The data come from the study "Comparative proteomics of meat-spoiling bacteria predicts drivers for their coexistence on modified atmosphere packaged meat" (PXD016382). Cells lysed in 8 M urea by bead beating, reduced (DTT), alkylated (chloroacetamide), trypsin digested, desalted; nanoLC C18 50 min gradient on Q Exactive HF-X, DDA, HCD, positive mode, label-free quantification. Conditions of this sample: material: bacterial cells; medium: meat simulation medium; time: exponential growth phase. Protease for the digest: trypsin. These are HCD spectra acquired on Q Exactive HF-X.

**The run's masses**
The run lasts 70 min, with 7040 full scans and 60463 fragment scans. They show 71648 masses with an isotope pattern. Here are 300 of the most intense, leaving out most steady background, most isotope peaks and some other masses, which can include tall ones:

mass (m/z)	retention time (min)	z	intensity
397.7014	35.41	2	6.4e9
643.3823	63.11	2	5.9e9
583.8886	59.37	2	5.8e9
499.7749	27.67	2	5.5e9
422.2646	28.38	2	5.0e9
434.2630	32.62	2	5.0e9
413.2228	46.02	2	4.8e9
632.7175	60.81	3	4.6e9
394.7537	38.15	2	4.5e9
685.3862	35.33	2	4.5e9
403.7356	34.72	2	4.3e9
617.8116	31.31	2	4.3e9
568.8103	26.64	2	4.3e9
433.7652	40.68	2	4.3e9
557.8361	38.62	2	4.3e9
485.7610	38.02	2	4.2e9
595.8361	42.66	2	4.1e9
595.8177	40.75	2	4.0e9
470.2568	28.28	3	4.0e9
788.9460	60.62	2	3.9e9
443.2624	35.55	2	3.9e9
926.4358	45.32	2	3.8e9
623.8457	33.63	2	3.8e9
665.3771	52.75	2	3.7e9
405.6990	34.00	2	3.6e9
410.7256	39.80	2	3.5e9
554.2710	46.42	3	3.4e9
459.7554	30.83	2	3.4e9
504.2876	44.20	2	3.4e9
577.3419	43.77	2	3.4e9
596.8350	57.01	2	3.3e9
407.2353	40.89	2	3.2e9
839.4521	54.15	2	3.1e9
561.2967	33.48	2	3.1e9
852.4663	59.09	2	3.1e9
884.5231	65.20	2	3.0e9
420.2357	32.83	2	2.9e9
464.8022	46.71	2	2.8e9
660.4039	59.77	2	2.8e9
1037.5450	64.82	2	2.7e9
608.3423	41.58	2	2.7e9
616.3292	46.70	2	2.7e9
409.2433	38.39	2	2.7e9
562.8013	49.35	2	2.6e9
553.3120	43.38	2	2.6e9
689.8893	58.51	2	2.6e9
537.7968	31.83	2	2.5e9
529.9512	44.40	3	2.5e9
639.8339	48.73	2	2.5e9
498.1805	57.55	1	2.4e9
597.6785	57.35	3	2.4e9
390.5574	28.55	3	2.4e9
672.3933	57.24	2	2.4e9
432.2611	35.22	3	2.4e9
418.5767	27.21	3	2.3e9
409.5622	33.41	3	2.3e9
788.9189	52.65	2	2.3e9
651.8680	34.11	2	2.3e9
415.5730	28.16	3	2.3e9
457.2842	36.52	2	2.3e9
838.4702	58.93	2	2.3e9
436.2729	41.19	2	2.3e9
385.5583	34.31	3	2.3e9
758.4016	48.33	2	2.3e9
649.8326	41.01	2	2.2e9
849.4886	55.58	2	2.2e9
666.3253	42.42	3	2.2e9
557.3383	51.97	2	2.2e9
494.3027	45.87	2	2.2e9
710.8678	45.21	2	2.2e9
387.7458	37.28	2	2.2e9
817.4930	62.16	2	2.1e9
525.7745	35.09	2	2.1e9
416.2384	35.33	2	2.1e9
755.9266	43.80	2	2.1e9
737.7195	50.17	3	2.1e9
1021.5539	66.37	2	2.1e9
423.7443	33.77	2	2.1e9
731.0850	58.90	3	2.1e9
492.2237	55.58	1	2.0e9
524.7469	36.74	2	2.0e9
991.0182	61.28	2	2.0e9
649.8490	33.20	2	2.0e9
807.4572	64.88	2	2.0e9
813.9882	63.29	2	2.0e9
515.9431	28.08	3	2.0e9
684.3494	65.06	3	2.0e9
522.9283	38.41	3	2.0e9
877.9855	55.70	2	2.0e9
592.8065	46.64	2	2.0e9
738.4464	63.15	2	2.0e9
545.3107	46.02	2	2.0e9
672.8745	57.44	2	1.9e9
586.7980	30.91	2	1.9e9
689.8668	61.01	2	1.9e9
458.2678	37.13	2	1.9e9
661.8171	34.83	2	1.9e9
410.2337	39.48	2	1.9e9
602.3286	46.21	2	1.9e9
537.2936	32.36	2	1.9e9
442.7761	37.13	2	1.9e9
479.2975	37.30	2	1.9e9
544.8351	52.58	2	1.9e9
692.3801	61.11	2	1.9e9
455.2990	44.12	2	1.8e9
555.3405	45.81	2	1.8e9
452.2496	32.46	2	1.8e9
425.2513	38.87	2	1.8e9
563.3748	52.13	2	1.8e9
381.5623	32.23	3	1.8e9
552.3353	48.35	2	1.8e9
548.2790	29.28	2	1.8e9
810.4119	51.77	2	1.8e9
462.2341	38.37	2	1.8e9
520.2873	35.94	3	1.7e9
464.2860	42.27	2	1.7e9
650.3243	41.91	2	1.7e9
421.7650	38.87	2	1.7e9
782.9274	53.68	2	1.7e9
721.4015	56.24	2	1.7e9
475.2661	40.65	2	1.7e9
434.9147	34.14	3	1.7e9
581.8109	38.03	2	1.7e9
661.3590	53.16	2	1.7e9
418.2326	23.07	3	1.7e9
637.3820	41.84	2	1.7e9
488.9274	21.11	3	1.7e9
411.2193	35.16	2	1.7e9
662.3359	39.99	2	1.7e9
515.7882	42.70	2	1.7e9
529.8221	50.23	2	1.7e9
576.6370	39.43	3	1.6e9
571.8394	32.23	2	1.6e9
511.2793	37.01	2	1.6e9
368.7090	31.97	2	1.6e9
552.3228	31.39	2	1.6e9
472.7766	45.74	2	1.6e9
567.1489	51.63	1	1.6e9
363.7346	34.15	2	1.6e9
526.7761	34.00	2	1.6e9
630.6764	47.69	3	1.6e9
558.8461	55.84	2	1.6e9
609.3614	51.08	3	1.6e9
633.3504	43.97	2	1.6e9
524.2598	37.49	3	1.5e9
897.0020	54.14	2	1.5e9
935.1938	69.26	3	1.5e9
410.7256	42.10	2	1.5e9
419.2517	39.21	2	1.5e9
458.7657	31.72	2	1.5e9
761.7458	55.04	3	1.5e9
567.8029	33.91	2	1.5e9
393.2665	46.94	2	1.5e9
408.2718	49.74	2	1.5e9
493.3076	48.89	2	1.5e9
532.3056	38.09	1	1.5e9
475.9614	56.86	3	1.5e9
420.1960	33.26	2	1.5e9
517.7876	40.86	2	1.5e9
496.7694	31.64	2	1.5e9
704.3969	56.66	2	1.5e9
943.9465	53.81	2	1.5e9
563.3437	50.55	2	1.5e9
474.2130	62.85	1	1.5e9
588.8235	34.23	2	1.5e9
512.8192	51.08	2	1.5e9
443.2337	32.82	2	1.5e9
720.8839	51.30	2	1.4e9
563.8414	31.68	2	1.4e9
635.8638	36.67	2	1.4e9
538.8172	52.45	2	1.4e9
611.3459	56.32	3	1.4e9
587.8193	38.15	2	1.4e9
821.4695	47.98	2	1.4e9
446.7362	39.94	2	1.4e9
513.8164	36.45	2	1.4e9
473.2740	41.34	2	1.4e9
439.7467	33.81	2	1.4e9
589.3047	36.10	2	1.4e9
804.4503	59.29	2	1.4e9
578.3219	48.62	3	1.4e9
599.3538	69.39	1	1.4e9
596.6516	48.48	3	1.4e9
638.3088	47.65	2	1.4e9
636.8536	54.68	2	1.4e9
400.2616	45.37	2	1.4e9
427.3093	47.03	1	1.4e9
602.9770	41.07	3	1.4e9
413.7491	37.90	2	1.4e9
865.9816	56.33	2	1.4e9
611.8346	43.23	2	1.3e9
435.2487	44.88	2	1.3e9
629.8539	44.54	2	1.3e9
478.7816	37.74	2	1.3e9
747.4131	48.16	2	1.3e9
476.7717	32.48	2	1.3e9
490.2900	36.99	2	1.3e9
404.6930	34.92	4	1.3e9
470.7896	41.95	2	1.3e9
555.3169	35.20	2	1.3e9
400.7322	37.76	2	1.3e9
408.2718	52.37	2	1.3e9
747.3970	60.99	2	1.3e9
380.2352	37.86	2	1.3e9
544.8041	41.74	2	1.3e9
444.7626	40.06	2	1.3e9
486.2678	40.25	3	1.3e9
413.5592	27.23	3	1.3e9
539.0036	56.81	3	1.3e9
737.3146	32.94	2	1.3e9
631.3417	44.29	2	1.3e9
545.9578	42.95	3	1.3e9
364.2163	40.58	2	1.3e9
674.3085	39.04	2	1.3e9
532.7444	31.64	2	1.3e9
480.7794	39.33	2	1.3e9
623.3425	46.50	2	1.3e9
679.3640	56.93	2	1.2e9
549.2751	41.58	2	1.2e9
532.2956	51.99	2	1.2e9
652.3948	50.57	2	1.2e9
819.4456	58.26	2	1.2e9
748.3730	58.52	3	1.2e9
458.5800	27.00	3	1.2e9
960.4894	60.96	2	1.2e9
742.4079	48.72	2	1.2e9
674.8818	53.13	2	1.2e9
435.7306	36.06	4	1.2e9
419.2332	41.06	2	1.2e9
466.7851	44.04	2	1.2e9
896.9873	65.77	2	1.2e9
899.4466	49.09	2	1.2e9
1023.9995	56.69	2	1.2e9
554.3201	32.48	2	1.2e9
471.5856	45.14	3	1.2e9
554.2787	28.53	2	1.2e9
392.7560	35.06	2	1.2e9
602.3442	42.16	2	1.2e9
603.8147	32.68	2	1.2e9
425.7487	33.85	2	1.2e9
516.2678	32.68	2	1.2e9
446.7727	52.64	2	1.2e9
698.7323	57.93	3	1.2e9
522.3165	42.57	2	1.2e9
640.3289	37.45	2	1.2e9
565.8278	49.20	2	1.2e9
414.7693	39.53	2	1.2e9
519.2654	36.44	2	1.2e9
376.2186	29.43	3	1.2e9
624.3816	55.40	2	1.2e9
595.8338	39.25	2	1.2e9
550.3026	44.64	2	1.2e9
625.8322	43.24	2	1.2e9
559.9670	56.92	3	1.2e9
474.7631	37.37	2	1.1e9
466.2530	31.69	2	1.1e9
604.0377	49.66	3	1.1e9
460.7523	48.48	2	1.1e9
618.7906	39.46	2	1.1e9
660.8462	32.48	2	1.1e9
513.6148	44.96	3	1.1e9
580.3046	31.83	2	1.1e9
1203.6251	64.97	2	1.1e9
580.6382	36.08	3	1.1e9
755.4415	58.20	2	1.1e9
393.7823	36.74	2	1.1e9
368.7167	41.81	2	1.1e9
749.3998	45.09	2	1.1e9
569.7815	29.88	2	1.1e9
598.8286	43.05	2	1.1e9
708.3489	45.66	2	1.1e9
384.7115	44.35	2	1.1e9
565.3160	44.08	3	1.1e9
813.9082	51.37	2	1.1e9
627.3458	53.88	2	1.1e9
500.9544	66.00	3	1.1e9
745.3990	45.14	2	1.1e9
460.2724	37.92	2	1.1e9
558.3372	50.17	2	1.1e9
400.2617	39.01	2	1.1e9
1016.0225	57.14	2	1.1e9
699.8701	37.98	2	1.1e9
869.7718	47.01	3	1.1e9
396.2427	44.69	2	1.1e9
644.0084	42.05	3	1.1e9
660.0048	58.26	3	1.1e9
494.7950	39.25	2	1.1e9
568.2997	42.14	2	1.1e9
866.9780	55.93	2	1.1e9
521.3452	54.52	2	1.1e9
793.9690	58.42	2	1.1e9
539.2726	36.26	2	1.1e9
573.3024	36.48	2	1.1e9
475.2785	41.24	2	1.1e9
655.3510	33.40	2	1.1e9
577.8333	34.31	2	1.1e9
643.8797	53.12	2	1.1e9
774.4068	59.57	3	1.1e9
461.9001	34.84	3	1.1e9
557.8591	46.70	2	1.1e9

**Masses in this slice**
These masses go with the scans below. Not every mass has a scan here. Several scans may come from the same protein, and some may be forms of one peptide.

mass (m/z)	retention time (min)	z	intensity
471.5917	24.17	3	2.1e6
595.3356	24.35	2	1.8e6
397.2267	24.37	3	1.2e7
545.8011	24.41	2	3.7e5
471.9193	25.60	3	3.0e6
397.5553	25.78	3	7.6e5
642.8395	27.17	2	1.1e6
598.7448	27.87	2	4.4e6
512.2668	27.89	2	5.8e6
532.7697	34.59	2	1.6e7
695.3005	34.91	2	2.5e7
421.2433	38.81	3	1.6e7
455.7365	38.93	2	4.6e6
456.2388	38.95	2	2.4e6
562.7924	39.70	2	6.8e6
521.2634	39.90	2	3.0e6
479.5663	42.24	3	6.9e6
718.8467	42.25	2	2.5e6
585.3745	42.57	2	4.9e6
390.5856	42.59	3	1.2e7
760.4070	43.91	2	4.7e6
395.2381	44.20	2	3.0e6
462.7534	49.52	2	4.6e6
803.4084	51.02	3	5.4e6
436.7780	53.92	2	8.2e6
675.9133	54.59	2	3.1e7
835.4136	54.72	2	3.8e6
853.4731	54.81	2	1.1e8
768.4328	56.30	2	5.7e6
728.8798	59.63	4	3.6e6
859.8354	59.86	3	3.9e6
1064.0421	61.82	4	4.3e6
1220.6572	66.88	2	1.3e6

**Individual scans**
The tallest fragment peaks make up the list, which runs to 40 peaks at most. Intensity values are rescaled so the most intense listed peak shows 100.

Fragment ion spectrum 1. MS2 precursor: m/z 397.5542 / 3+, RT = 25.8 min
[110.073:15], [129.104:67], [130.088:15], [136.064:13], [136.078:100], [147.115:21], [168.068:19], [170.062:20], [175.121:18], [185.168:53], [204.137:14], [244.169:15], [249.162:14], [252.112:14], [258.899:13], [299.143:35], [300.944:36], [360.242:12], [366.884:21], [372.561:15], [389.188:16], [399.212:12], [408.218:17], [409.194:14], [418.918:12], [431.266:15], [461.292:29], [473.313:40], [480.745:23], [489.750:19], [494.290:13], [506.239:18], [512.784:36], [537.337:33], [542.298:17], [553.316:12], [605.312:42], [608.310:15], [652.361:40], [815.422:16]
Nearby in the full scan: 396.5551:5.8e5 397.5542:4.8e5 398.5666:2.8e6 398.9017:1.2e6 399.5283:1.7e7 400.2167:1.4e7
Labelled peaks: y_1 +K 147.115, y_2 +P 244.169, y_4 +HR 537.337, y_5 +N(deam) 652.361, y_6 +Y 815.422, y_6++ 408.218, y_7++ +Y 489.750, y_1-H2O 129.104, y_1-NH3 130.088, a_2 185.168, H immonium 110.073, Y immonium 136.078
Leading candidate: VIYYN(deam)HRPK
Reliability: 0.98

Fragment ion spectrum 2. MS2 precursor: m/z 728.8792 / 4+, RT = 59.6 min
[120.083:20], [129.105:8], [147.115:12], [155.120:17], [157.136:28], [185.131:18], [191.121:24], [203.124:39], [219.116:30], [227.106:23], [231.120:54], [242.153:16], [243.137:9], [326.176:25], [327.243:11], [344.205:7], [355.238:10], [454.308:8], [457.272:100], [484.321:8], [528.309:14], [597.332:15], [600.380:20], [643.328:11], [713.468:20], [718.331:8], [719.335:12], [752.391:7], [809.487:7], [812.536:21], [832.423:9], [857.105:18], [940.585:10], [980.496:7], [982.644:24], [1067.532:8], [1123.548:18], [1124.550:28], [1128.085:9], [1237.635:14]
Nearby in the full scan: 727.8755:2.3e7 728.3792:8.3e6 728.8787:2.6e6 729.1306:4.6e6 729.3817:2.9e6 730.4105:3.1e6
Labelled peaks: y_1 +K 147.115, y_22+++ 857.105, b_2 +VM 231.120, b_3 +I 344.205, y_4-H2O 484.321, a_2 203.124, F immonium 120.083
Leading candidate: VMIPSMPDHPFVYWATTNHVSELLK
Reliability: 0.60

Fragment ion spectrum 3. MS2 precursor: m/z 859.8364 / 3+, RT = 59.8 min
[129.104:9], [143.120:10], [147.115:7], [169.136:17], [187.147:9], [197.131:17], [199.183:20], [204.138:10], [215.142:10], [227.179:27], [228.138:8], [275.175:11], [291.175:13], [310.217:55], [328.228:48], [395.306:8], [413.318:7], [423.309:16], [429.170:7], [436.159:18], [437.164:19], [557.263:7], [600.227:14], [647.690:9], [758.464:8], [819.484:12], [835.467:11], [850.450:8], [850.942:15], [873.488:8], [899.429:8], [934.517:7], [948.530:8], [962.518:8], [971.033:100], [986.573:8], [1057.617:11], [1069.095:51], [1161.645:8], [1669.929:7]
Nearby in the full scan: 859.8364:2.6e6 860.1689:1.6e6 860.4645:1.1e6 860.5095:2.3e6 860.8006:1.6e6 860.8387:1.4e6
Labelled peaks: y_6 758.464, y_7 +D 873.488, y_8 +L 986.573, y_9 +A 1057.617, y_15 1669.929, y_15++ 835.467, y_18++ +PSS 971.033, y_20++ +PV 1069.095, b_2 +IL 227.179, b_3 +T 328.228, y_18-NH3++ 962.518, b_3-H2O 310.217, a_2 199.183, int. PV-CO 169.136, int. LT-CO 187.147, int. PV 197.131, int. LT 215.142, int. IN 228.138
Leading candidate: ILTLPVPSSPAETTLALDINEVKR
Reliability: 0.90

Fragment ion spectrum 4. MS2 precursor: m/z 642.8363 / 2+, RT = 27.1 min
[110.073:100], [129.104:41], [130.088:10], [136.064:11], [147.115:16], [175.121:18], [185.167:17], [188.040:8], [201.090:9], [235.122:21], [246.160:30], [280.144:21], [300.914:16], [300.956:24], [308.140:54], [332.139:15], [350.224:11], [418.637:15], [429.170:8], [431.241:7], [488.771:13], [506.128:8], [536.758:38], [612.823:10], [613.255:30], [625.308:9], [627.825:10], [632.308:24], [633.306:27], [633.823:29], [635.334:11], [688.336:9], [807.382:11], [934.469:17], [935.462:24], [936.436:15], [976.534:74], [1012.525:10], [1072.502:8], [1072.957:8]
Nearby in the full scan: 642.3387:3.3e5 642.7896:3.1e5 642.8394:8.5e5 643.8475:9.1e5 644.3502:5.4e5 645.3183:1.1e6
Labelled peaks: y_1 +R 175.121, y_2 +A 246.160, y_7 807.382, y_9 +HQ 1072.502, y_9++ 536.758, b_3 +VIH 350.224, a_2 185.167, parent-H2O++ 633.823, H immonium 110.073
Leading candidate: VIHQNGFQDAR
Reliability: 0.98

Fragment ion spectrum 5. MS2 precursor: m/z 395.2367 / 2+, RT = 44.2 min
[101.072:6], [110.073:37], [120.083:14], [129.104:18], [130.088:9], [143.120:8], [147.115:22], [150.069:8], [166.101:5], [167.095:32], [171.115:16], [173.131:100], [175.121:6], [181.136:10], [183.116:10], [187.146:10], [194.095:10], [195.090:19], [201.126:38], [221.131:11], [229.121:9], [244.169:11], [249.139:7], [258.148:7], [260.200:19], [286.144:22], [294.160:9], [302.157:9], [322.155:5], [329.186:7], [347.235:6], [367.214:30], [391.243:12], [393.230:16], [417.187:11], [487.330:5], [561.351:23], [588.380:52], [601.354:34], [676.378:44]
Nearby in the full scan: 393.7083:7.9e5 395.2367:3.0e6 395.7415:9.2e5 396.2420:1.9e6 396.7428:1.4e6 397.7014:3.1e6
Labelled peaks: y_1 +K 147.115, y_2 +L 260.200, y_3 +M 391.243, y_5 +GI 561.351, y_6 +D 676.378, b_2 +ID 229.121, b_3 +G 286.144, y_1-H2O 129.104, y_1-NH3 130.088, a_2 201.126, a_3 258.148, int. GIM 302.157, int. DGIM 417.187
Leading candidate: IDGIMLK
Reliability: 0.99

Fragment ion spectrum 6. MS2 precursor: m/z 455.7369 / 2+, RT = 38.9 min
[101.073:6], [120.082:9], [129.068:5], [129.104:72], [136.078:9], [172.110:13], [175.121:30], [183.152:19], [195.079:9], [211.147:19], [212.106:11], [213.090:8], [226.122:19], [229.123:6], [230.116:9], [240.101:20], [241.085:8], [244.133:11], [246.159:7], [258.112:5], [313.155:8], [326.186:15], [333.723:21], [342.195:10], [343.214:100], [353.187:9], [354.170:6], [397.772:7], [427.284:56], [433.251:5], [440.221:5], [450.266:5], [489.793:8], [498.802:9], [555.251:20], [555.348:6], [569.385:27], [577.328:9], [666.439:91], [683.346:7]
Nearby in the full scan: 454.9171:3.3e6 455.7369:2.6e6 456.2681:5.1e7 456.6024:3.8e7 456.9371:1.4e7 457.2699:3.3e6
Labelled peaks: F immonium 120.082
Leading candidate: AFSEELSK
Reliability: 0.55

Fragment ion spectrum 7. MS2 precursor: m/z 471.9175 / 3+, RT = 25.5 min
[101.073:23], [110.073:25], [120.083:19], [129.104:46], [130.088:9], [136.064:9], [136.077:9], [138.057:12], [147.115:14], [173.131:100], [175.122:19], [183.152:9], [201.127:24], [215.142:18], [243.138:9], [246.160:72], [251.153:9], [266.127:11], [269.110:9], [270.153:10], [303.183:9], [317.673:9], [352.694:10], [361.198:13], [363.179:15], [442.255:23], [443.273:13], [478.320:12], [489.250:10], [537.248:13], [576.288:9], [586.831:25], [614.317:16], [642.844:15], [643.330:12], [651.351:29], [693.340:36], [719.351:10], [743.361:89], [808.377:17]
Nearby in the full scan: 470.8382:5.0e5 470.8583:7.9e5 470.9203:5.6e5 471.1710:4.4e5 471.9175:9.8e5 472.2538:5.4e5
Labelled peaks: y_1 +R 175.122, y_2 +A 246.160, y_4 +QD 489.250, y_6 +GF 693.340, y_7 +N(deam) 808.377, y_9++ +HQ 537.248, y_11++ +VI 643.330, b_4 478.320, b_6-NH3++ 352.694, b_10-NH3++ 576.288, Q immonium 101.073, H immonium 110.073, F immonium 120.083
Leading candidate: KVIHQN(deam)GFQDAR
Reliability: 0.99

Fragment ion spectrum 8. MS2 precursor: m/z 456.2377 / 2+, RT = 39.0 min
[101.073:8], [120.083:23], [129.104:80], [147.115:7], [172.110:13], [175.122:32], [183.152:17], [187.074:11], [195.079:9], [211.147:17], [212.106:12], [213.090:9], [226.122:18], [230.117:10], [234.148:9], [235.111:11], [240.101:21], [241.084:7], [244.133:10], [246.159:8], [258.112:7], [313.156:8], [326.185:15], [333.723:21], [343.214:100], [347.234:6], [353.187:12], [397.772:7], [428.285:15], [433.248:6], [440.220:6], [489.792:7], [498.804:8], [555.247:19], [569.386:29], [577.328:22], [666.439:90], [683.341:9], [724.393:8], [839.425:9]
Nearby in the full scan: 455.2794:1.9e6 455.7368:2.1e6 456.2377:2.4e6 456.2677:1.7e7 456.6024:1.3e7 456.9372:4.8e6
Labelled peaks: y_1 +K 147.115, y_2 +S 234.148, y_3 +L 347.234, y_7 839.425, F immonium 120.083
Leading candidate: AFSEELSK at M+1
Reliability: 0.65

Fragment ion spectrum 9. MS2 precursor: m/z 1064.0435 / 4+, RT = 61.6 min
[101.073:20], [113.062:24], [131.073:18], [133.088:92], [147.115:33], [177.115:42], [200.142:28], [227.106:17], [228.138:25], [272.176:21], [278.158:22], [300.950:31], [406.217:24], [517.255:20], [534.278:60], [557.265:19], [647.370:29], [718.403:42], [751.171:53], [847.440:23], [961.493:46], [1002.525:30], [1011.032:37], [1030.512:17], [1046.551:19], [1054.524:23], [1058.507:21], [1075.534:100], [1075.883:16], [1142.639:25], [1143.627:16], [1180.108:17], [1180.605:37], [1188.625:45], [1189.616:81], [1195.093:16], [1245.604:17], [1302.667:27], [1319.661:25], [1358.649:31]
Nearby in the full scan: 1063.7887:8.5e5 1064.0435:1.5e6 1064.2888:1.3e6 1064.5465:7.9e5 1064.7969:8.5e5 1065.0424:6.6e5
Labelled peaks: y_1 +K 147.115, y_2 +M 278.158, y_3 +Q 406.217, y_4 +Q 534.278, y_5 +I 647.370, y_6 +A 718.403, y_7 +E 847.440, y_8 +N 961.493, y_9 +N 1075.534, y_10 +I 1188.625, y_11 +M 1319.661, b_2 +QV 228.138, b_12 1358.649, b_18++ 1011.032, y_4-NH3 517.255, y_9-NH3 1058.507, b_18-NH3++ 1002.525, b_21-H2O++ 1180.108, b_21-NH3++ 1180.605, a_1 101.073, a_2 200.142, int. PE 227.106, int. PETTQ 557.265
Leading candidate: QVTLSDVYHEADIISLHVPQMPETTQMINNEAIQQMK at M+1
Reliability: 0.85

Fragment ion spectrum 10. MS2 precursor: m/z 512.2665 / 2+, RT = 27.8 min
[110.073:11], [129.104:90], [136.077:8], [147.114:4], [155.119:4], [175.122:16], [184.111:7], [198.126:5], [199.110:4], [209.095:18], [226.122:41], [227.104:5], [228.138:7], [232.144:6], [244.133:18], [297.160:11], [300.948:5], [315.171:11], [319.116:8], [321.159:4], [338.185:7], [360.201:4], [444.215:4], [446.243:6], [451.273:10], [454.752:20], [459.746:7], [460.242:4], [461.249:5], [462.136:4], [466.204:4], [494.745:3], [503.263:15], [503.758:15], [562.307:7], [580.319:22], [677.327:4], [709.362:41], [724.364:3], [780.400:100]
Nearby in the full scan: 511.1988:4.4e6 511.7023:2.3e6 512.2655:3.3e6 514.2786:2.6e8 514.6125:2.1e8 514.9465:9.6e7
Labelled peaks: y_1 +R 175.122, y_2 +Y 338.185, y_3 +I 451.273, y_4 +E 580.319, y_5 +E 709.362, y_6 +A 780.400, y_7++ +K 454.752, b_2 +DK 244.133, b_3 +A 315.171, b_4 +E 444.215, y_2-NH3 321.159, y_4-H2O 562.307, y_7-NH3++ 446.243, b_2-H2O 226.122, b_2-NH3 227.104, b_3-H2O 297.160, parent-H2O++ 503.263, parent-NH3++ 503.758, Y immonium 136.077
Leading candidate: DKAEEIYR
Reliability: 0.99

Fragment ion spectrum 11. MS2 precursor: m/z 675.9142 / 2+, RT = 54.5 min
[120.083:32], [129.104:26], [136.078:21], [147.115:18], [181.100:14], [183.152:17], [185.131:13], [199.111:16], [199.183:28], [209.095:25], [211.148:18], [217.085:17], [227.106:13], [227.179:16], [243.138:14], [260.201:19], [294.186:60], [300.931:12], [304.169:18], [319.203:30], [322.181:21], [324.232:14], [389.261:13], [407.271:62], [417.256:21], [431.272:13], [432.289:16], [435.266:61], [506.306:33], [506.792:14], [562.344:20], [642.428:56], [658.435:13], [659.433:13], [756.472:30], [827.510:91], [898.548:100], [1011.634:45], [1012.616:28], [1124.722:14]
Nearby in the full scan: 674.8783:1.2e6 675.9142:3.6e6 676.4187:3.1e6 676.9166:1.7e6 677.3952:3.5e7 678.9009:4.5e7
Labelled peaks: y_1 +K 147.115, y_3 +TA 319.203, y_4 +L 432.289, y_6 +PL 642.428, y_7 +N 756.472, y_8 +A 827.510, y_9 +A 898.548, y_10 +L 1011.634, y_11 +I 1124.722, b_2 +EP 227.106, y_1-H2O 129.104, b_2-H2O 209.095, b_3-H2O 322.181, b_4-H2O 435.266, b_5-H2O 506.306, a_2 199.111, int. PI-CO 183.152, int. LA 185.131, int. IL-CO 199.183, int. PI 211.148, int. IL 227.179, int. PIL 324.232
Leading candidate: EPILAANPLLTAK
Reliability: 0.99

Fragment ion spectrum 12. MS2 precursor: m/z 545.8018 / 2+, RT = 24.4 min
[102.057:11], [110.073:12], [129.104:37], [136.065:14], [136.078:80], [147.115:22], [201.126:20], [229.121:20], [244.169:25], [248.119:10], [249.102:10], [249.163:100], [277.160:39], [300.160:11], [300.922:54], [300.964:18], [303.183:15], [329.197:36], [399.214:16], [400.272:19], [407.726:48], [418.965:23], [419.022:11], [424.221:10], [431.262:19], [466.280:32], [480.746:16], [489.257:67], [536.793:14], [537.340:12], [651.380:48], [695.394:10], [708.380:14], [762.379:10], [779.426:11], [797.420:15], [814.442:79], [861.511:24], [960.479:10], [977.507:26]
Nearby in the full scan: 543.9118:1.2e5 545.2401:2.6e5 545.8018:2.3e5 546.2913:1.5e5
Labelled peaks: y_1 +K 147.115, y_2 +P 244.169, y_3 +R 400.272, y_5 +NH 651.380, y_6 +Y 814.442, y_6++ 407.726, y_7 +Y 977.507, y_7++ 489.257, b_2 +IY 277.160, b_6++ 424.221, y_1-H2O 129.104, y_6-NH3 797.420, y_6-NH3++ 399.214, y_7-NH3 960.479, y_7-NH3++ 480.746, a_2 249.163, parent-H2O++ 536.793, H immonium 110.073, Y immonium 136.078
Leading candidate: IYYNHRPK
Reliability: 0.99

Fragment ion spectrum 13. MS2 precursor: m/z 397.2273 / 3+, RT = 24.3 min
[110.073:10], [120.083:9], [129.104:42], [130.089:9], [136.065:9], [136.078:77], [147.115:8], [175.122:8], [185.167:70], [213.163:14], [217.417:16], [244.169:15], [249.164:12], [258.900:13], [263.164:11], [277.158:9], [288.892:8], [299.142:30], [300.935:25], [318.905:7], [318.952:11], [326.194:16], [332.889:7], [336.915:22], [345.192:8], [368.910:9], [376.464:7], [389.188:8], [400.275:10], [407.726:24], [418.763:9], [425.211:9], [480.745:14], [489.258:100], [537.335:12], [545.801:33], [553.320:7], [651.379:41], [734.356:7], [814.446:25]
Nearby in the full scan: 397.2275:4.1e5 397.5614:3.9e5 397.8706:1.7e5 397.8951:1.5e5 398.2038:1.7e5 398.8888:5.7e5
Relative to scan 1, this peptide measures about 0.98 Da lighter. Shared peaks include that scan's y_1, y_2 and y_4. Shifted by that mass, divided by the ion's charge: that scan's y_5 to 651.379, y_6 to 814.446, y_6++ to 407.726, y_7++ to 489.258.
Labelled peaks: y_1 +K 147.115, y_2 +P 244.169, y_3 +R 400.275, y_4 +H 537.335, y_5 +N 651.379, y_5++ 326.194, y_6 +Y 814.446, y_6++ 407.726, y_7++ +Y 489.258, y_8++ +I 545.801, b_2 +VI 213.163, y_1-H2O 129.104, y_1-NH3 130.089, y_7-NH3++ 480.745, a_2 185.167, int. IY-CO 249.164, int. IY 277.158, H immonium 110.073, Y immonium 136.078
Leading candidate: VIYYNHRPK
Reliability: 0.99

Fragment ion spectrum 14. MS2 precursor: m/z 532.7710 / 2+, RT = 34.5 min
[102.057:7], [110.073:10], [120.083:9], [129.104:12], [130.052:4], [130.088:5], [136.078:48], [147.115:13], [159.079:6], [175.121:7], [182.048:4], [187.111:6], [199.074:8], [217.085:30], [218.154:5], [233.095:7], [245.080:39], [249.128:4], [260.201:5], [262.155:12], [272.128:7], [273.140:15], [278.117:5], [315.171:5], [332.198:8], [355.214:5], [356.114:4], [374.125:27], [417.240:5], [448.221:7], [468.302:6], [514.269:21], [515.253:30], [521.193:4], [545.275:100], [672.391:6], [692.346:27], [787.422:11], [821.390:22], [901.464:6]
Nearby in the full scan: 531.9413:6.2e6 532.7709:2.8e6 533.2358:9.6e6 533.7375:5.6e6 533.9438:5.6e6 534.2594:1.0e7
Labelled peaks: y_1 +K 147.115, y_2 +A 218.154, y_3 +H 355.214, y_4 +L 468.302, y_6 +GF 672.391, y_7 +D 787.422, y_8 +N 901.464, b_2 +YN 278.117, y_1-H2O 129.104, y_1-NH3 130.088, H immonium 110.073, F immonium 120.083, Y immonium 136.078
Leading candidate: YNDGFLHAK
Reliability: 0.99

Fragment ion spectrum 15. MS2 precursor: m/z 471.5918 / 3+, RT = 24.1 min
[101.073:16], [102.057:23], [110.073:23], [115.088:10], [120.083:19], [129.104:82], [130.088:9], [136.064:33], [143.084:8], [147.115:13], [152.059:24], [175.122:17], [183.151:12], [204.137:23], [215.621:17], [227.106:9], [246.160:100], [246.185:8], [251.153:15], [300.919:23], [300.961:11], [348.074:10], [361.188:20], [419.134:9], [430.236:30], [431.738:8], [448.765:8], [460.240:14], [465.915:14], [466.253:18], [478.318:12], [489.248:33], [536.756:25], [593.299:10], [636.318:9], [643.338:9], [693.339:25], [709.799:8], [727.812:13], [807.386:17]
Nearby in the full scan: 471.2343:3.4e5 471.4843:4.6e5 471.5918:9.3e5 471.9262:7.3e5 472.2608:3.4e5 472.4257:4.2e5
Against scan 7, this peptide measures about 0.98 Da lighter. The peaks in common include scan 7's b_4, y_1, y_2, y_4 and y_6. Shifted by that mass, divided by the ion's charge: that scan's y_7 to 807.386, y_9++ to 536.756.
Labelled peaks: y_1 +R 175.122, y_2 +A 246.160, y_3 +D 361.188, y_4 +Q 489.248, y_5 +F 636.318, y_6 +G 693.339, y_7 +N 807.386, y_9++ +HQ 536.756, y_10++ +I 593.299, b_4 478.318, parent-NH3+++ 465.915, int. IH 251.153, Q immonium 101.073, H immonium 110.073, F immonium 120.083, parent-NH3+++ iso1 466.253
Leading candidate: KVIHQNGFQDAR
Reliability: 0.99

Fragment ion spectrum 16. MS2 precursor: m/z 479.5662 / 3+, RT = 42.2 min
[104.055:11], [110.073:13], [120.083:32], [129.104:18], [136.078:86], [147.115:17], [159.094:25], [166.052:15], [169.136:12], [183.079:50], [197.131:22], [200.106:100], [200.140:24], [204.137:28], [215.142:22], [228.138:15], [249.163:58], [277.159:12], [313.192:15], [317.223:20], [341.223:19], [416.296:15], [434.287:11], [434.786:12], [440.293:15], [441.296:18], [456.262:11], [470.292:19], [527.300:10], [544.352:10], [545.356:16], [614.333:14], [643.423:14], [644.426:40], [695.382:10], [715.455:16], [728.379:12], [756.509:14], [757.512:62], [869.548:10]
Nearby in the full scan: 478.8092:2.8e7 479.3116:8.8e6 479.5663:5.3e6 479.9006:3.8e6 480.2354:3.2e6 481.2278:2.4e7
Labelled peaks: y_1 +K 147.115, y_4 +ATH 456.262, y_5 +A 527.300, y_6 +S 614.333, y_7 +N 728.379, b_2 +YI 277.159, y_1-H2O 129.104, a_2 249.163, M immonium 104.055, H immonium 110.073, Y immonium 136.078, W immonium 159.094
Leading candidate: YIMDWNSAATHK
Reliability: 0.99
Likely also present: AQLVQVIGK (2+), giving b_2 200.106, y_2 204.137, b_3 313.192, y_3 317.223, y_5 544.352, y_6 643.423, y_7 756.509

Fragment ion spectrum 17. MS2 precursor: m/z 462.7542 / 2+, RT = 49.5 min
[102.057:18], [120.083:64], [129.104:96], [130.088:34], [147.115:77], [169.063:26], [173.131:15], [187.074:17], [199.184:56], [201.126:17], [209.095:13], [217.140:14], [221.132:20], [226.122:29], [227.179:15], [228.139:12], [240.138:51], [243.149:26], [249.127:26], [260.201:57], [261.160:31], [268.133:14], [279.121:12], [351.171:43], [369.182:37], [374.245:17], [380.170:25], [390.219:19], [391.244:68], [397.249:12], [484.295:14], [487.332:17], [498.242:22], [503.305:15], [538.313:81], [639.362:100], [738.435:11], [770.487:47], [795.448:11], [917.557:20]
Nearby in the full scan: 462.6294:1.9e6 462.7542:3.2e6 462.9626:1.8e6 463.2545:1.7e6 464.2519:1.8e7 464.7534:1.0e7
Labelled peaks: y_1 +K 147.115, y_2 +L 260.201, y_3 +M 391.244, y_4 +F 538.313, y_5 +T 639.362, y_6 +V 738.435, y_7 +G 795.448, b_2 +EG 187.074, y_1-H2O 129.104, y_1-NH3 130.088, b_2-H2O 169.063, b_3-H2O 268.133, b_4-H2O 369.182, a_1 102.057, int. VT-CO 173.131, int. VT 201.126, int. TF-CO 221.132, int. TF 249.127, int. FM 279.121, int. TFM 380.170, F immonium 120.083
Leading candidate: EGVTFMLK
Reliability: 0.99
Likely also present: ILNKFPSVLINK (3+), giving b_2 227.179, y_2 261.160, y_3 374.245, y_4 487.332, y_7 770.487, y_8 917.557

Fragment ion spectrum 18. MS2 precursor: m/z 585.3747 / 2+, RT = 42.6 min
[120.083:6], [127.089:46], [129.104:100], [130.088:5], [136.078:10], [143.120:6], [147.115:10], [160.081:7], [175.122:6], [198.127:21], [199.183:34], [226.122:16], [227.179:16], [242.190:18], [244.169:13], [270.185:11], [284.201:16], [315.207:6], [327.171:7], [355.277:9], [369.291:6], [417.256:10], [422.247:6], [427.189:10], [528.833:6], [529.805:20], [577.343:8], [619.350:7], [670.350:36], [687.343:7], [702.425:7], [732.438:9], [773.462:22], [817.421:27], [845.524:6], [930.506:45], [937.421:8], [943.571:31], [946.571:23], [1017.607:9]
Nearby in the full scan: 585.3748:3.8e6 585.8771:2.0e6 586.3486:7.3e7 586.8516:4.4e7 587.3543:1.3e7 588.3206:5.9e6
Labelled peaks: y_1 +K 147.115, y_6 702.425, y_7 +A 773.462, y_9 +GI 943.571, y_10++ +L 528.833, b_2 +LL 227.179, b_3 +G 284.201, y_1-H2O 129.104, y_1-NH3 130.088, a_2 199.183
Leading candidate: LLGIAVDNVKK
Reliability: 0.99
Likely also present: IKLFPEEAPK (2+), giving b_2 242.190, y_2 244.169, y_3 315.207, b_3 355.277, y_6 670.350, y_7 817.421, y_8 930.506

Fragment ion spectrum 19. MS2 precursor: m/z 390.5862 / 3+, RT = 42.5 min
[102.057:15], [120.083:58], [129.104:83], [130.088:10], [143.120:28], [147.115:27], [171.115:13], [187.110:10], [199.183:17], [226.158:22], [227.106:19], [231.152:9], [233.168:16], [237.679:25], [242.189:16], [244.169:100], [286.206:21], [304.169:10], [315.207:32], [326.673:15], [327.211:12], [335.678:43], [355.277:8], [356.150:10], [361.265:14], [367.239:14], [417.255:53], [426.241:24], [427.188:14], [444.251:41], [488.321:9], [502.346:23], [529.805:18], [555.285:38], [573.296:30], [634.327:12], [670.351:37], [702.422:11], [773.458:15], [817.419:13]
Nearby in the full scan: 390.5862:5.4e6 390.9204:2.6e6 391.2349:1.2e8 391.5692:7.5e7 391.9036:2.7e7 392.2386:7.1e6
Same neutral mass as scan 18, in a different charge state and at about the same time. Recurring here: scan 18's y_1, y_6 and y_7.
Labelled peaks: y_1 +K 147.115, y_4 +NVK 488.321, y_6 +VD 702.422, y_7 +A 773.458, y_1-NH3 130.088, a_2 199.183
Leading candidate: LLGIAVDNVKK
Reliability: 0.90

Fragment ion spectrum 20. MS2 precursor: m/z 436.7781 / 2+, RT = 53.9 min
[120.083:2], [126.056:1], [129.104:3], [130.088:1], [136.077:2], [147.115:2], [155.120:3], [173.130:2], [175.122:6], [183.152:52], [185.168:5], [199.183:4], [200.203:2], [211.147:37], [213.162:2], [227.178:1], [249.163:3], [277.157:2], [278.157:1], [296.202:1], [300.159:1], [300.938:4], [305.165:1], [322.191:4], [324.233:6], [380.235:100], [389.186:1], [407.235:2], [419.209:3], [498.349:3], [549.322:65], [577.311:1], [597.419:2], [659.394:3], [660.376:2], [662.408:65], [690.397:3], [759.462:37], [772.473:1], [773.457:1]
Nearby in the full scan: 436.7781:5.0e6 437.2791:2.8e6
Labelled peaks: y_1 +R 175.122, y_2 +F 322.191, y_4 +IN 549.322, y_5 +L 662.408, y_6 +P 759.462, y_6++ 380.235, b_2 +LP 211.147, b_3 +L 324.233, y_2-NH3 305.165, y_3-NH3 419.209, a_2 183.152, int. LI-CO 199.183, int. LI 227.178, F immonium 120.083
Leading candidate: LPLINFR
Reliability: 0.95

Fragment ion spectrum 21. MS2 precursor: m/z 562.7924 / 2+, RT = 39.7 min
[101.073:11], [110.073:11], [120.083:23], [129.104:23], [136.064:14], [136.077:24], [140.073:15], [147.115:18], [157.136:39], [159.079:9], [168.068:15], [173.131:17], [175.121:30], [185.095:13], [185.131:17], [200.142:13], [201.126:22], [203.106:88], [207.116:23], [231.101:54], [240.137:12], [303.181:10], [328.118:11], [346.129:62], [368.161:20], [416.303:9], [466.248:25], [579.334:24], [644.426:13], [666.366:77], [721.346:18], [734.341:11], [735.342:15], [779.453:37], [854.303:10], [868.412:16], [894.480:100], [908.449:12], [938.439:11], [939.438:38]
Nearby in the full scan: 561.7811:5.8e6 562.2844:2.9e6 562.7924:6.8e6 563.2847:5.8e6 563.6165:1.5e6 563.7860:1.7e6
Labelled peaks: y_1 +R 175.121, y_2 +Q 303.181, y_3 +Y 466.248, y_4 +L 579.334, y_5 +S 666.366, y_6 +L 779.453, y_7 +D 894.480, b_2 +TE 231.101, b_3 +D 346.129, b_3-H2O 328.118, a_2 203.106, int. LS-CO 173.131, int. LS 201.126, Q immonium 101.073, Y immonium 136.077
Leading candidate: TEDLSLYQR
Reliability: 0.99

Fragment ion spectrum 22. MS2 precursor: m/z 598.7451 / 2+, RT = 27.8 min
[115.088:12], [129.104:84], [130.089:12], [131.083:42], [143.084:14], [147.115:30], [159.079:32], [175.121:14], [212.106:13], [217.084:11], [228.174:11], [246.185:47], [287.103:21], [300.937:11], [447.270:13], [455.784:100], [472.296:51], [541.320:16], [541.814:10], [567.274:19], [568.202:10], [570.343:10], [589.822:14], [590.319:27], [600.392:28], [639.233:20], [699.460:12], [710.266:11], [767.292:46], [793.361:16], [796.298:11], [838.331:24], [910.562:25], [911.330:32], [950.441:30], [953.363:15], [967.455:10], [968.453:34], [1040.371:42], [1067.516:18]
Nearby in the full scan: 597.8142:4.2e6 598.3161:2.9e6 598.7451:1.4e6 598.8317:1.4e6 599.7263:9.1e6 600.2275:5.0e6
Labelled peaks: no assignments
Leading candidate: not identified

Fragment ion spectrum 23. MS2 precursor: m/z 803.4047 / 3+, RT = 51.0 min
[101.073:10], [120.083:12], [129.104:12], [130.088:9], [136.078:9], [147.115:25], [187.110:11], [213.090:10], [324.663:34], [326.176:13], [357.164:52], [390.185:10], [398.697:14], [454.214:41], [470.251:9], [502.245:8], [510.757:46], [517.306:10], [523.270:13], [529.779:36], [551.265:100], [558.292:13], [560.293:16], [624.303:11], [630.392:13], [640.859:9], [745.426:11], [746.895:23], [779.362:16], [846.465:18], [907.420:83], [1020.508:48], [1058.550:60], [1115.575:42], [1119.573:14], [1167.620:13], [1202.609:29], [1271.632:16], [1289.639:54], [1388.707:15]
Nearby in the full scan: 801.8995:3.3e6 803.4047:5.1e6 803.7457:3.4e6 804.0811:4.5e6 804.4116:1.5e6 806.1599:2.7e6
Labelled peaks: y_1 +K 147.115, y_4 +EQI 517.306, y_5 +L 630.392, y_6 +D 745.426, y_7 +T 846.465, y_9 +PD 1058.550, y_9++ 529.779, y_10 +G 1115.575, y_10++ 558.292, y_11 +S 1202.609, y_12 +S 1289.639, y_13 +V 1388.707, b_5 551.265, b_6++ +P 324.663, b_7 +M 779.362, b_7++ 390.185, b_8 +Q 907.420, b_8++ 454.214, b_9 +I 1020.508, b_9++ 510.757, b_10 +V 1119.573, b_10++ 560.293, y_1-H2O 129.104, y_1-NH3 130.088, y_12-H2O 1271.632, b_9-NH3++ 502.245, a_5 523.270, int. VS 187.110, int. PD 213.090, int. PMQ 357.164, int. IPMQ 470.251, Q immonium 101.073
Leading candidate: HEGNIPMQIVSSGPDTDLEQIK
Reliability: 0.90

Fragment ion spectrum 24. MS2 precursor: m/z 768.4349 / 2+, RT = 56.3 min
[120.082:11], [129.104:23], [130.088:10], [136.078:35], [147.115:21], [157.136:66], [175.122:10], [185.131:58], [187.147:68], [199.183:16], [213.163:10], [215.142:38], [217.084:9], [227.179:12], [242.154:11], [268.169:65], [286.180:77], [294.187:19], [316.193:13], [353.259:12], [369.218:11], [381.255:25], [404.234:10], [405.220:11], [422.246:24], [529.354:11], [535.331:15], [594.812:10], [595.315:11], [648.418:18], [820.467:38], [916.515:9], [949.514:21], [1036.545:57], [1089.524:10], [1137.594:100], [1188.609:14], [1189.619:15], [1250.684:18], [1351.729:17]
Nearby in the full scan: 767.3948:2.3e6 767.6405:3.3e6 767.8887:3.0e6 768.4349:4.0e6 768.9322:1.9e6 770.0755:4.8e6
Labelled peaks: y_1 +K 147.115, y_2 +F 294.187, y_3 +Q 422.246, y_4 +L 535.331, y_5 +L 648.418, y_7 +GD 820.467, y_8 +E 949.514, y_9 +S 1036.545, y_10 +T 1137.594, y_11 +I 1250.684, y_12 +T 1351.729, b_2 +AI 185.131, b_3 +T 286.180, y_1-H2O 129.104, y_1-NH3 130.088, y_3-H2O 404.234, y_3-NH3 405.220, b_3-H2O 268.169, b_4-H2O 381.255, a_2 157.136, int. IT-CO 187.147, int. LL-CO 199.183, int. IT 215.142, int. SE 217.084, int. LL 227.179, int. LQ 242.154, int. TIT 316.193, F immonium 120.082
Leading candidate: AITITSEGDLLQFK
Reliability: 0.99

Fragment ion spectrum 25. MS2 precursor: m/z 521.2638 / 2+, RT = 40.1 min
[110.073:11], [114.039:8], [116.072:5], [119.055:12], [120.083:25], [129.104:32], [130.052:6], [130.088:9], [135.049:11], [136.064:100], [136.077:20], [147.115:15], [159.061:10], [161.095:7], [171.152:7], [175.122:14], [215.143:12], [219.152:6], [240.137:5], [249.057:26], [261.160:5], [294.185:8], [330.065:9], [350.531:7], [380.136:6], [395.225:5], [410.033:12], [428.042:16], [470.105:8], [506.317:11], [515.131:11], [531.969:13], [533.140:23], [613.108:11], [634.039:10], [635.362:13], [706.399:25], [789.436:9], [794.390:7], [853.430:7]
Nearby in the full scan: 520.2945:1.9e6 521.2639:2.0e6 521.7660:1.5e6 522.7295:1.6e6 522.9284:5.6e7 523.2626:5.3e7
Labelled peaks: y_1 +R 175.122, y_4 +AIF 506.317, y_5 +E 635.362, y_6 +A 706.399, y_7 +M(ox) 853.430, y_7-CH4SO 789.436, a_2 161.095, F immonium 120.083
Leading candidate: STM(ox)AEAIFR
Reliability: 0.99

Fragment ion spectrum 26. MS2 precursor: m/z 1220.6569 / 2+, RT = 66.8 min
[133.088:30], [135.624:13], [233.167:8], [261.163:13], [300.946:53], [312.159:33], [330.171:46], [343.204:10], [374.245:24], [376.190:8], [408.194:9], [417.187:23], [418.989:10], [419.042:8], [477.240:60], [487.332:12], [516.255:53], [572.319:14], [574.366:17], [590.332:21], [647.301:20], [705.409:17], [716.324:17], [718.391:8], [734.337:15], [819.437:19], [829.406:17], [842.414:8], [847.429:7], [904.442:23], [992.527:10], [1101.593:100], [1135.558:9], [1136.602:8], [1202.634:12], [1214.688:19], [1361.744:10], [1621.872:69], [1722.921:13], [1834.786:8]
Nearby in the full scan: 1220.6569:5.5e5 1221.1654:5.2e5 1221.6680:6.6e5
Labelled peaks: y_10 1101.593, y_11 +I 1214.688, y_12 +F 1361.744, y_14 +PY 1621.872, y_15 +T 1722.921, b_3 +DTI 330.171, b_4 +F 477.240, b_5 +I 590.332, b_6 +Q 718.391, b_7 +T 819.437, b_3-H2O 312.159, b_5-H2O 572.319, int. IF-CO 233.167, int. IF 261.163, int. IQT 343.204
Leading candidate: DTIFIQTPYFIPDNSVLESLK
Reliability: 0.90

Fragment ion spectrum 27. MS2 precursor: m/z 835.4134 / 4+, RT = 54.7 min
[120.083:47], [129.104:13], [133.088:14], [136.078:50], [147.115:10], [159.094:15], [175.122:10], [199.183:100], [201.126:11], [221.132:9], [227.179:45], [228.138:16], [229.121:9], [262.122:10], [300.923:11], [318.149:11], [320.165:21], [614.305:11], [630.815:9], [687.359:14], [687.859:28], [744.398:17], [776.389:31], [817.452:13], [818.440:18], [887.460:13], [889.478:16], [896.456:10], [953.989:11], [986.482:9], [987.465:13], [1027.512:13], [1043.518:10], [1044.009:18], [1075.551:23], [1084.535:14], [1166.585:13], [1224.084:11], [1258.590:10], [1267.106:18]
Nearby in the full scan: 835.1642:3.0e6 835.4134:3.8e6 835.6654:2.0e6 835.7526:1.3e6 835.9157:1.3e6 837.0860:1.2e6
Labelled peaks: y_1 +K 147.115, y_7 776.389, y_8 +L 889.478, y_9 +W 1075.551, y_15++ 896.456, y_16++ +D 953.989, y_17++ +F 1027.512, y_18++ +N 1084.535, y_21++ +SDY 1267.106, b_2 +LL 227.179, y_1-H2O 129.104, y_15-H2O++ 887.460, y_21-NH3++ 1258.590, a_2 199.183, int. LS 201.126, int. FN 262.122, F immonium 120.083, Y immonium 136.078, W immonium 159.094
Leading candidate: LLSTFNQSDYNFDEIHHTVWLSENGIEK at M+2
Reliability: 0.75
Other candidates: LLSTFN(deam)QSDYNFDEIHHTVWLSENGIEK at M+1 [0.10]
Either deamidation, or the instrument picked a heavier isotope.

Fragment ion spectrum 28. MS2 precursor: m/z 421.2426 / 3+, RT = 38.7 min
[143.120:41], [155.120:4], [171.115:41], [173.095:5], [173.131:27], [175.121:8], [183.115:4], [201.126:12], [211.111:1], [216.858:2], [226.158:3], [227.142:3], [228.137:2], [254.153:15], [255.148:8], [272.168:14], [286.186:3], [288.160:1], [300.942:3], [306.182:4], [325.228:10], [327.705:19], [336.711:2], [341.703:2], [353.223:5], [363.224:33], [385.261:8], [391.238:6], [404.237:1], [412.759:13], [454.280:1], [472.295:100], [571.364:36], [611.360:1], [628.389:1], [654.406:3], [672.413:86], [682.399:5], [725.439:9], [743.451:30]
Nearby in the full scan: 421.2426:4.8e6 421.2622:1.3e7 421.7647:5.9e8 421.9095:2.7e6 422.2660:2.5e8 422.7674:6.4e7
Labelled peaks: y_1 +R 175.121, y_3 +LP 385.261, y_4 +S 472.295, y_5 +V 571.364, y_5++ 286.186, y_2-NH3 255.148, y_4-H2O 454.280, y_4-NH3++ 228.137
Leading candidate: TKQTTMVSLPR
Reliability: 0.75
Other candidates: TKQTMTVSLPR [0.10]
The order of two neighbouring residues is in doubt.

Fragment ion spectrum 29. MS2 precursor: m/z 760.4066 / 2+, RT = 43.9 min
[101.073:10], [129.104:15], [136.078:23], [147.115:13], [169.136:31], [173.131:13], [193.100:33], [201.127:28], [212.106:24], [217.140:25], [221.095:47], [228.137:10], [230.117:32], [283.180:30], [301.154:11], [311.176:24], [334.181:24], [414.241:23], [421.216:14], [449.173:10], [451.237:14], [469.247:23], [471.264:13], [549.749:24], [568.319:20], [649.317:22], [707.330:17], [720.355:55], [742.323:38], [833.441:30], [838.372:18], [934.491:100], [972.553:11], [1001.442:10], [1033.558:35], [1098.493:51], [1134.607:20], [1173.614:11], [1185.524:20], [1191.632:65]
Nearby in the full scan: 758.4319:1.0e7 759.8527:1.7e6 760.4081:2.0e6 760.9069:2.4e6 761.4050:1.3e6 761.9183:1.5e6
Labelled peaks: y_6 649.317, y_7 +A 720.355, y_8 +I 833.441, y_9 +T 934.491, y_10 +V 1033.558, y_11 +T 1134.607, y_12 +G 1191.632, b_3 +AGT 230.117, b_11 972.553, y_12-H2O 1173.614, b_3-H2O 212.106, b_4-H2O 311.176, b_6-H2O 469.247, b_7-H2O 568.319, a_2 101.073, int. TV-CO 173.131, int. TV 201.127
Leading candidate: AGTVGTVTIATNMAGR
Reliability: 0.99
Likely also present: GYLSPYMSTDQEK (2+), giving y_1 147.115, b_2 221.095, b_3 334.181, b_4 421.216, y_6 707.330, y_7 838.372, y_8 1001.442, y_9 1098.493, y_10 1185.524

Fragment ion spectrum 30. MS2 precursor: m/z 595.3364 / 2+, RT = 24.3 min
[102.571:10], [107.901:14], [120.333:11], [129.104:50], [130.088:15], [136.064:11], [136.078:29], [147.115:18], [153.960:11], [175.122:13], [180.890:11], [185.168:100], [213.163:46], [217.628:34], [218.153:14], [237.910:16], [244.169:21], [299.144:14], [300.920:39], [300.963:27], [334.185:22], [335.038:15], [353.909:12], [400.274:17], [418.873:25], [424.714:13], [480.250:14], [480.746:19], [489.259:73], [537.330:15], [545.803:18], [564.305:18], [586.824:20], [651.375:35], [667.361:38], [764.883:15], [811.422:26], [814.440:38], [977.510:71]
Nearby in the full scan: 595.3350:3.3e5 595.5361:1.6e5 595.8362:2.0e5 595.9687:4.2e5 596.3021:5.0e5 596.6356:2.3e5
Same neutral mass as scan 13, in a different charge state and at about the same time. The peaks in common include that scan's y_1, y_2, y_3, y_4, y_5, y_6, y_7++ and y_8++.
Labelled peaks: y_1 +K 147.115, y_2 +P 244.169, y_3 +R 400.274, y_4 +H 537.330, y_5 +N 651.375, y_6 +Y 814.440, y_7 +Y 977.510, y_7++ 489.259, y_8++ +I 545.803, b_2 +VI 213.163, y_1-H2O 129.104, y_1-NH3 130.088, y_7-NH3++ 480.746, a_2 185.168, parent-NH3++ 586.824, Y immonium 136.078
Leading candidate: VIYYNHRPK
Reliability: 0.99

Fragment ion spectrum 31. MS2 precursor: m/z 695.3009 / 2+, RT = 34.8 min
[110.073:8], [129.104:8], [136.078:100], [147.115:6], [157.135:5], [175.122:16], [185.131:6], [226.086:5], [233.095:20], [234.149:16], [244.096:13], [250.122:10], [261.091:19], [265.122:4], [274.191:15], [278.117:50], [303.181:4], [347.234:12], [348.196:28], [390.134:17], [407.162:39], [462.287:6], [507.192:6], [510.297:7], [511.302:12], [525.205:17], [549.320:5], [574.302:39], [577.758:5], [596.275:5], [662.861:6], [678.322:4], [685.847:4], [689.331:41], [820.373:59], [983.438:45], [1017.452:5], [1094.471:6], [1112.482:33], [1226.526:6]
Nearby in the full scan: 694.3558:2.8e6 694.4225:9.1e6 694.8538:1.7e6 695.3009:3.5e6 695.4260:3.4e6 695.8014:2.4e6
Labelled peaks: y_1 +R 175.122, y_2 +V 274.191, y_5 +GNE 574.302, y_6 +D 689.331, y_7 +M 820.373, y_8 +Y 983.438, y_9 +E 1112.482, y_10 +N 1226.526, b_2 +YN 278.117, b_3 +E 407.162, y_9-H2O 1094.471, b_2-NH3 261.091, b_3-NH3 390.134, a_2 250.122, int. NE-H2O 226.086, int. NE 244.096, Y immonium 136.078
Leading candidate: YNEYMDGNEVR
Reliability: 0.99

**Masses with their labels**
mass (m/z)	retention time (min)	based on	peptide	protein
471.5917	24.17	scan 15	KVIHQNGFQDAR	Crp/Fnr family transcriptional regulator (A0A1D2L2V5)
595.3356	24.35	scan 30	VIYYNHRPK	Hydroxyacid dehydrogenase (A0A1D2LVK5)
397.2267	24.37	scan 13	VIYYNHRPK	Hydroxyacid dehydrogenase (A0A1D2LVK5)
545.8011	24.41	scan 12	IYYNHRPK	Hydroxyacid dehydrogenase (A0A1D2LVK5)
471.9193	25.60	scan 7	KVIHQN(deam)GFQDAR	Crp/Fnr family transcriptional regulator (A0A1D2L2V5)
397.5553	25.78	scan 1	VIYYN(deam)HRPK	Hydroxyacid dehydrogenase (A0A1D2LVK5)
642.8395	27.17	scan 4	VIHQNGFQDAR	Crp/Fnr family transcriptional regulator (A0A1D2L2V5)
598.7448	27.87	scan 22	unknown	-
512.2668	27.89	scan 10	DKAEEIYR	secA
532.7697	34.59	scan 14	YNDGFLHAK	clsA
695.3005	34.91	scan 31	YNEYMDGNEVR	DUF1934 domain-containing protein (A0A291KFY6)
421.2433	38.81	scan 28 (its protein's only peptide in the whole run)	TKQTTMVSLPR (uncertain)	LCP family protein (A0AB35G1X0), if the peptide is right (rests on one peptide)
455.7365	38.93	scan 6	AFSEELSK (uncertain)	ABC transporter permease (A0A1D2LNZ6), if the peptide is right
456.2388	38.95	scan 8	AFSEELSK at M+1 (uncertain)	ABC transporter permease (A0A1D2LNZ6), if the peptide is right
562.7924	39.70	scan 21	TEDLSLYQR	secA
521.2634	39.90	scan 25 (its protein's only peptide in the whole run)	STM(ox)AEAIFR	protein-tyrosine-phosphatase (A0A291BZ00) (rests on one peptide)
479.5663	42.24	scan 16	YIMDWNSAATHK	clsA
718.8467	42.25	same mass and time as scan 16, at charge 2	YIMDWNSAATHK	clsA
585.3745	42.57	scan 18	LLGIAVDNVKK	Hydroxyacid dehydrogenase (A0A1D2LVK5)
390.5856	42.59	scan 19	LLGIAVDNVKK	Hydroxyacid dehydrogenase (A0A1D2LVK5)
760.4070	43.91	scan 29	AGTVGTVTIATNMAGR	secA
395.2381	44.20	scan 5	IDGIMLK	ABC transporter permease (A0A1D2LNZ6)
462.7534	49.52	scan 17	EGVTFMLK	secA
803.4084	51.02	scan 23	HEGNIPMQIVSSGPDTDLEQIK	clsA
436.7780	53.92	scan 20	LPLINFR	clsA
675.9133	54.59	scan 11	EPILAANPLLTAK	Hydroxyacid dehydrogenase (A0A1D2LVK5)
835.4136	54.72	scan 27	LLSTFNQSDYNFDEIHHTVWLSENGIEK at M+2 (uncertain)	secA
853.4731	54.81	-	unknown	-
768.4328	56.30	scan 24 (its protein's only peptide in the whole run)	AITITSEGDLLQFK	truA (rests on one peptide)
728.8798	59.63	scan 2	VMIPSMPDHPFVYWATTNHVSELLK (uncertain)	clsA, if the peptide is right
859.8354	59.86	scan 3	ILTLPVPSSPAETTLALDINEVKR	secA
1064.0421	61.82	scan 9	QVTLSDVYHEADIISLHVPQMPETTQMINNEAIQQMK at M+1	Hydroxyacid dehydrogenase (A0A1D2LVK5)
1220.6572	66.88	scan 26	DTIFIQTPYFIPDNSVLESLK	clsA

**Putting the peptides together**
- Scans 1, 9, 11, 12, 13, 18, 19 and 30: 5 peptides of Hydroxyacid dehydrogenase (CNY62_12065, A0A1D2LVK5). These scans cover residues 176-184, 193-229, 268-280 and 299-309 of its 321 residues.
- Scans 3, 10, 17, 21, 27 and 29: 6 peptides of Protein translocase subunit SecA (secA, A0A1D2LN33). These scans cover residues 223-231, 235-262, 396-403, 468-483, 669-676 and 757-780 of its 806 residues.
- Scans 4, 7 and 15: 2 peptides of Crp/Fnr family transcriptional regulator (CNY62_03415, A0A1D2L2V5). These scans cover residues 124-135 of its 239 residues.
- Scans 14, 16, 20, 23 and 26: 5 peptides of Cardiolipin synthase (clsA, A0A2X0S7H1). These scans cover residues 213-219, 276-287, 304-325, 337-357 and 400-408 of its 488 residues. Scan 2 may belong here too.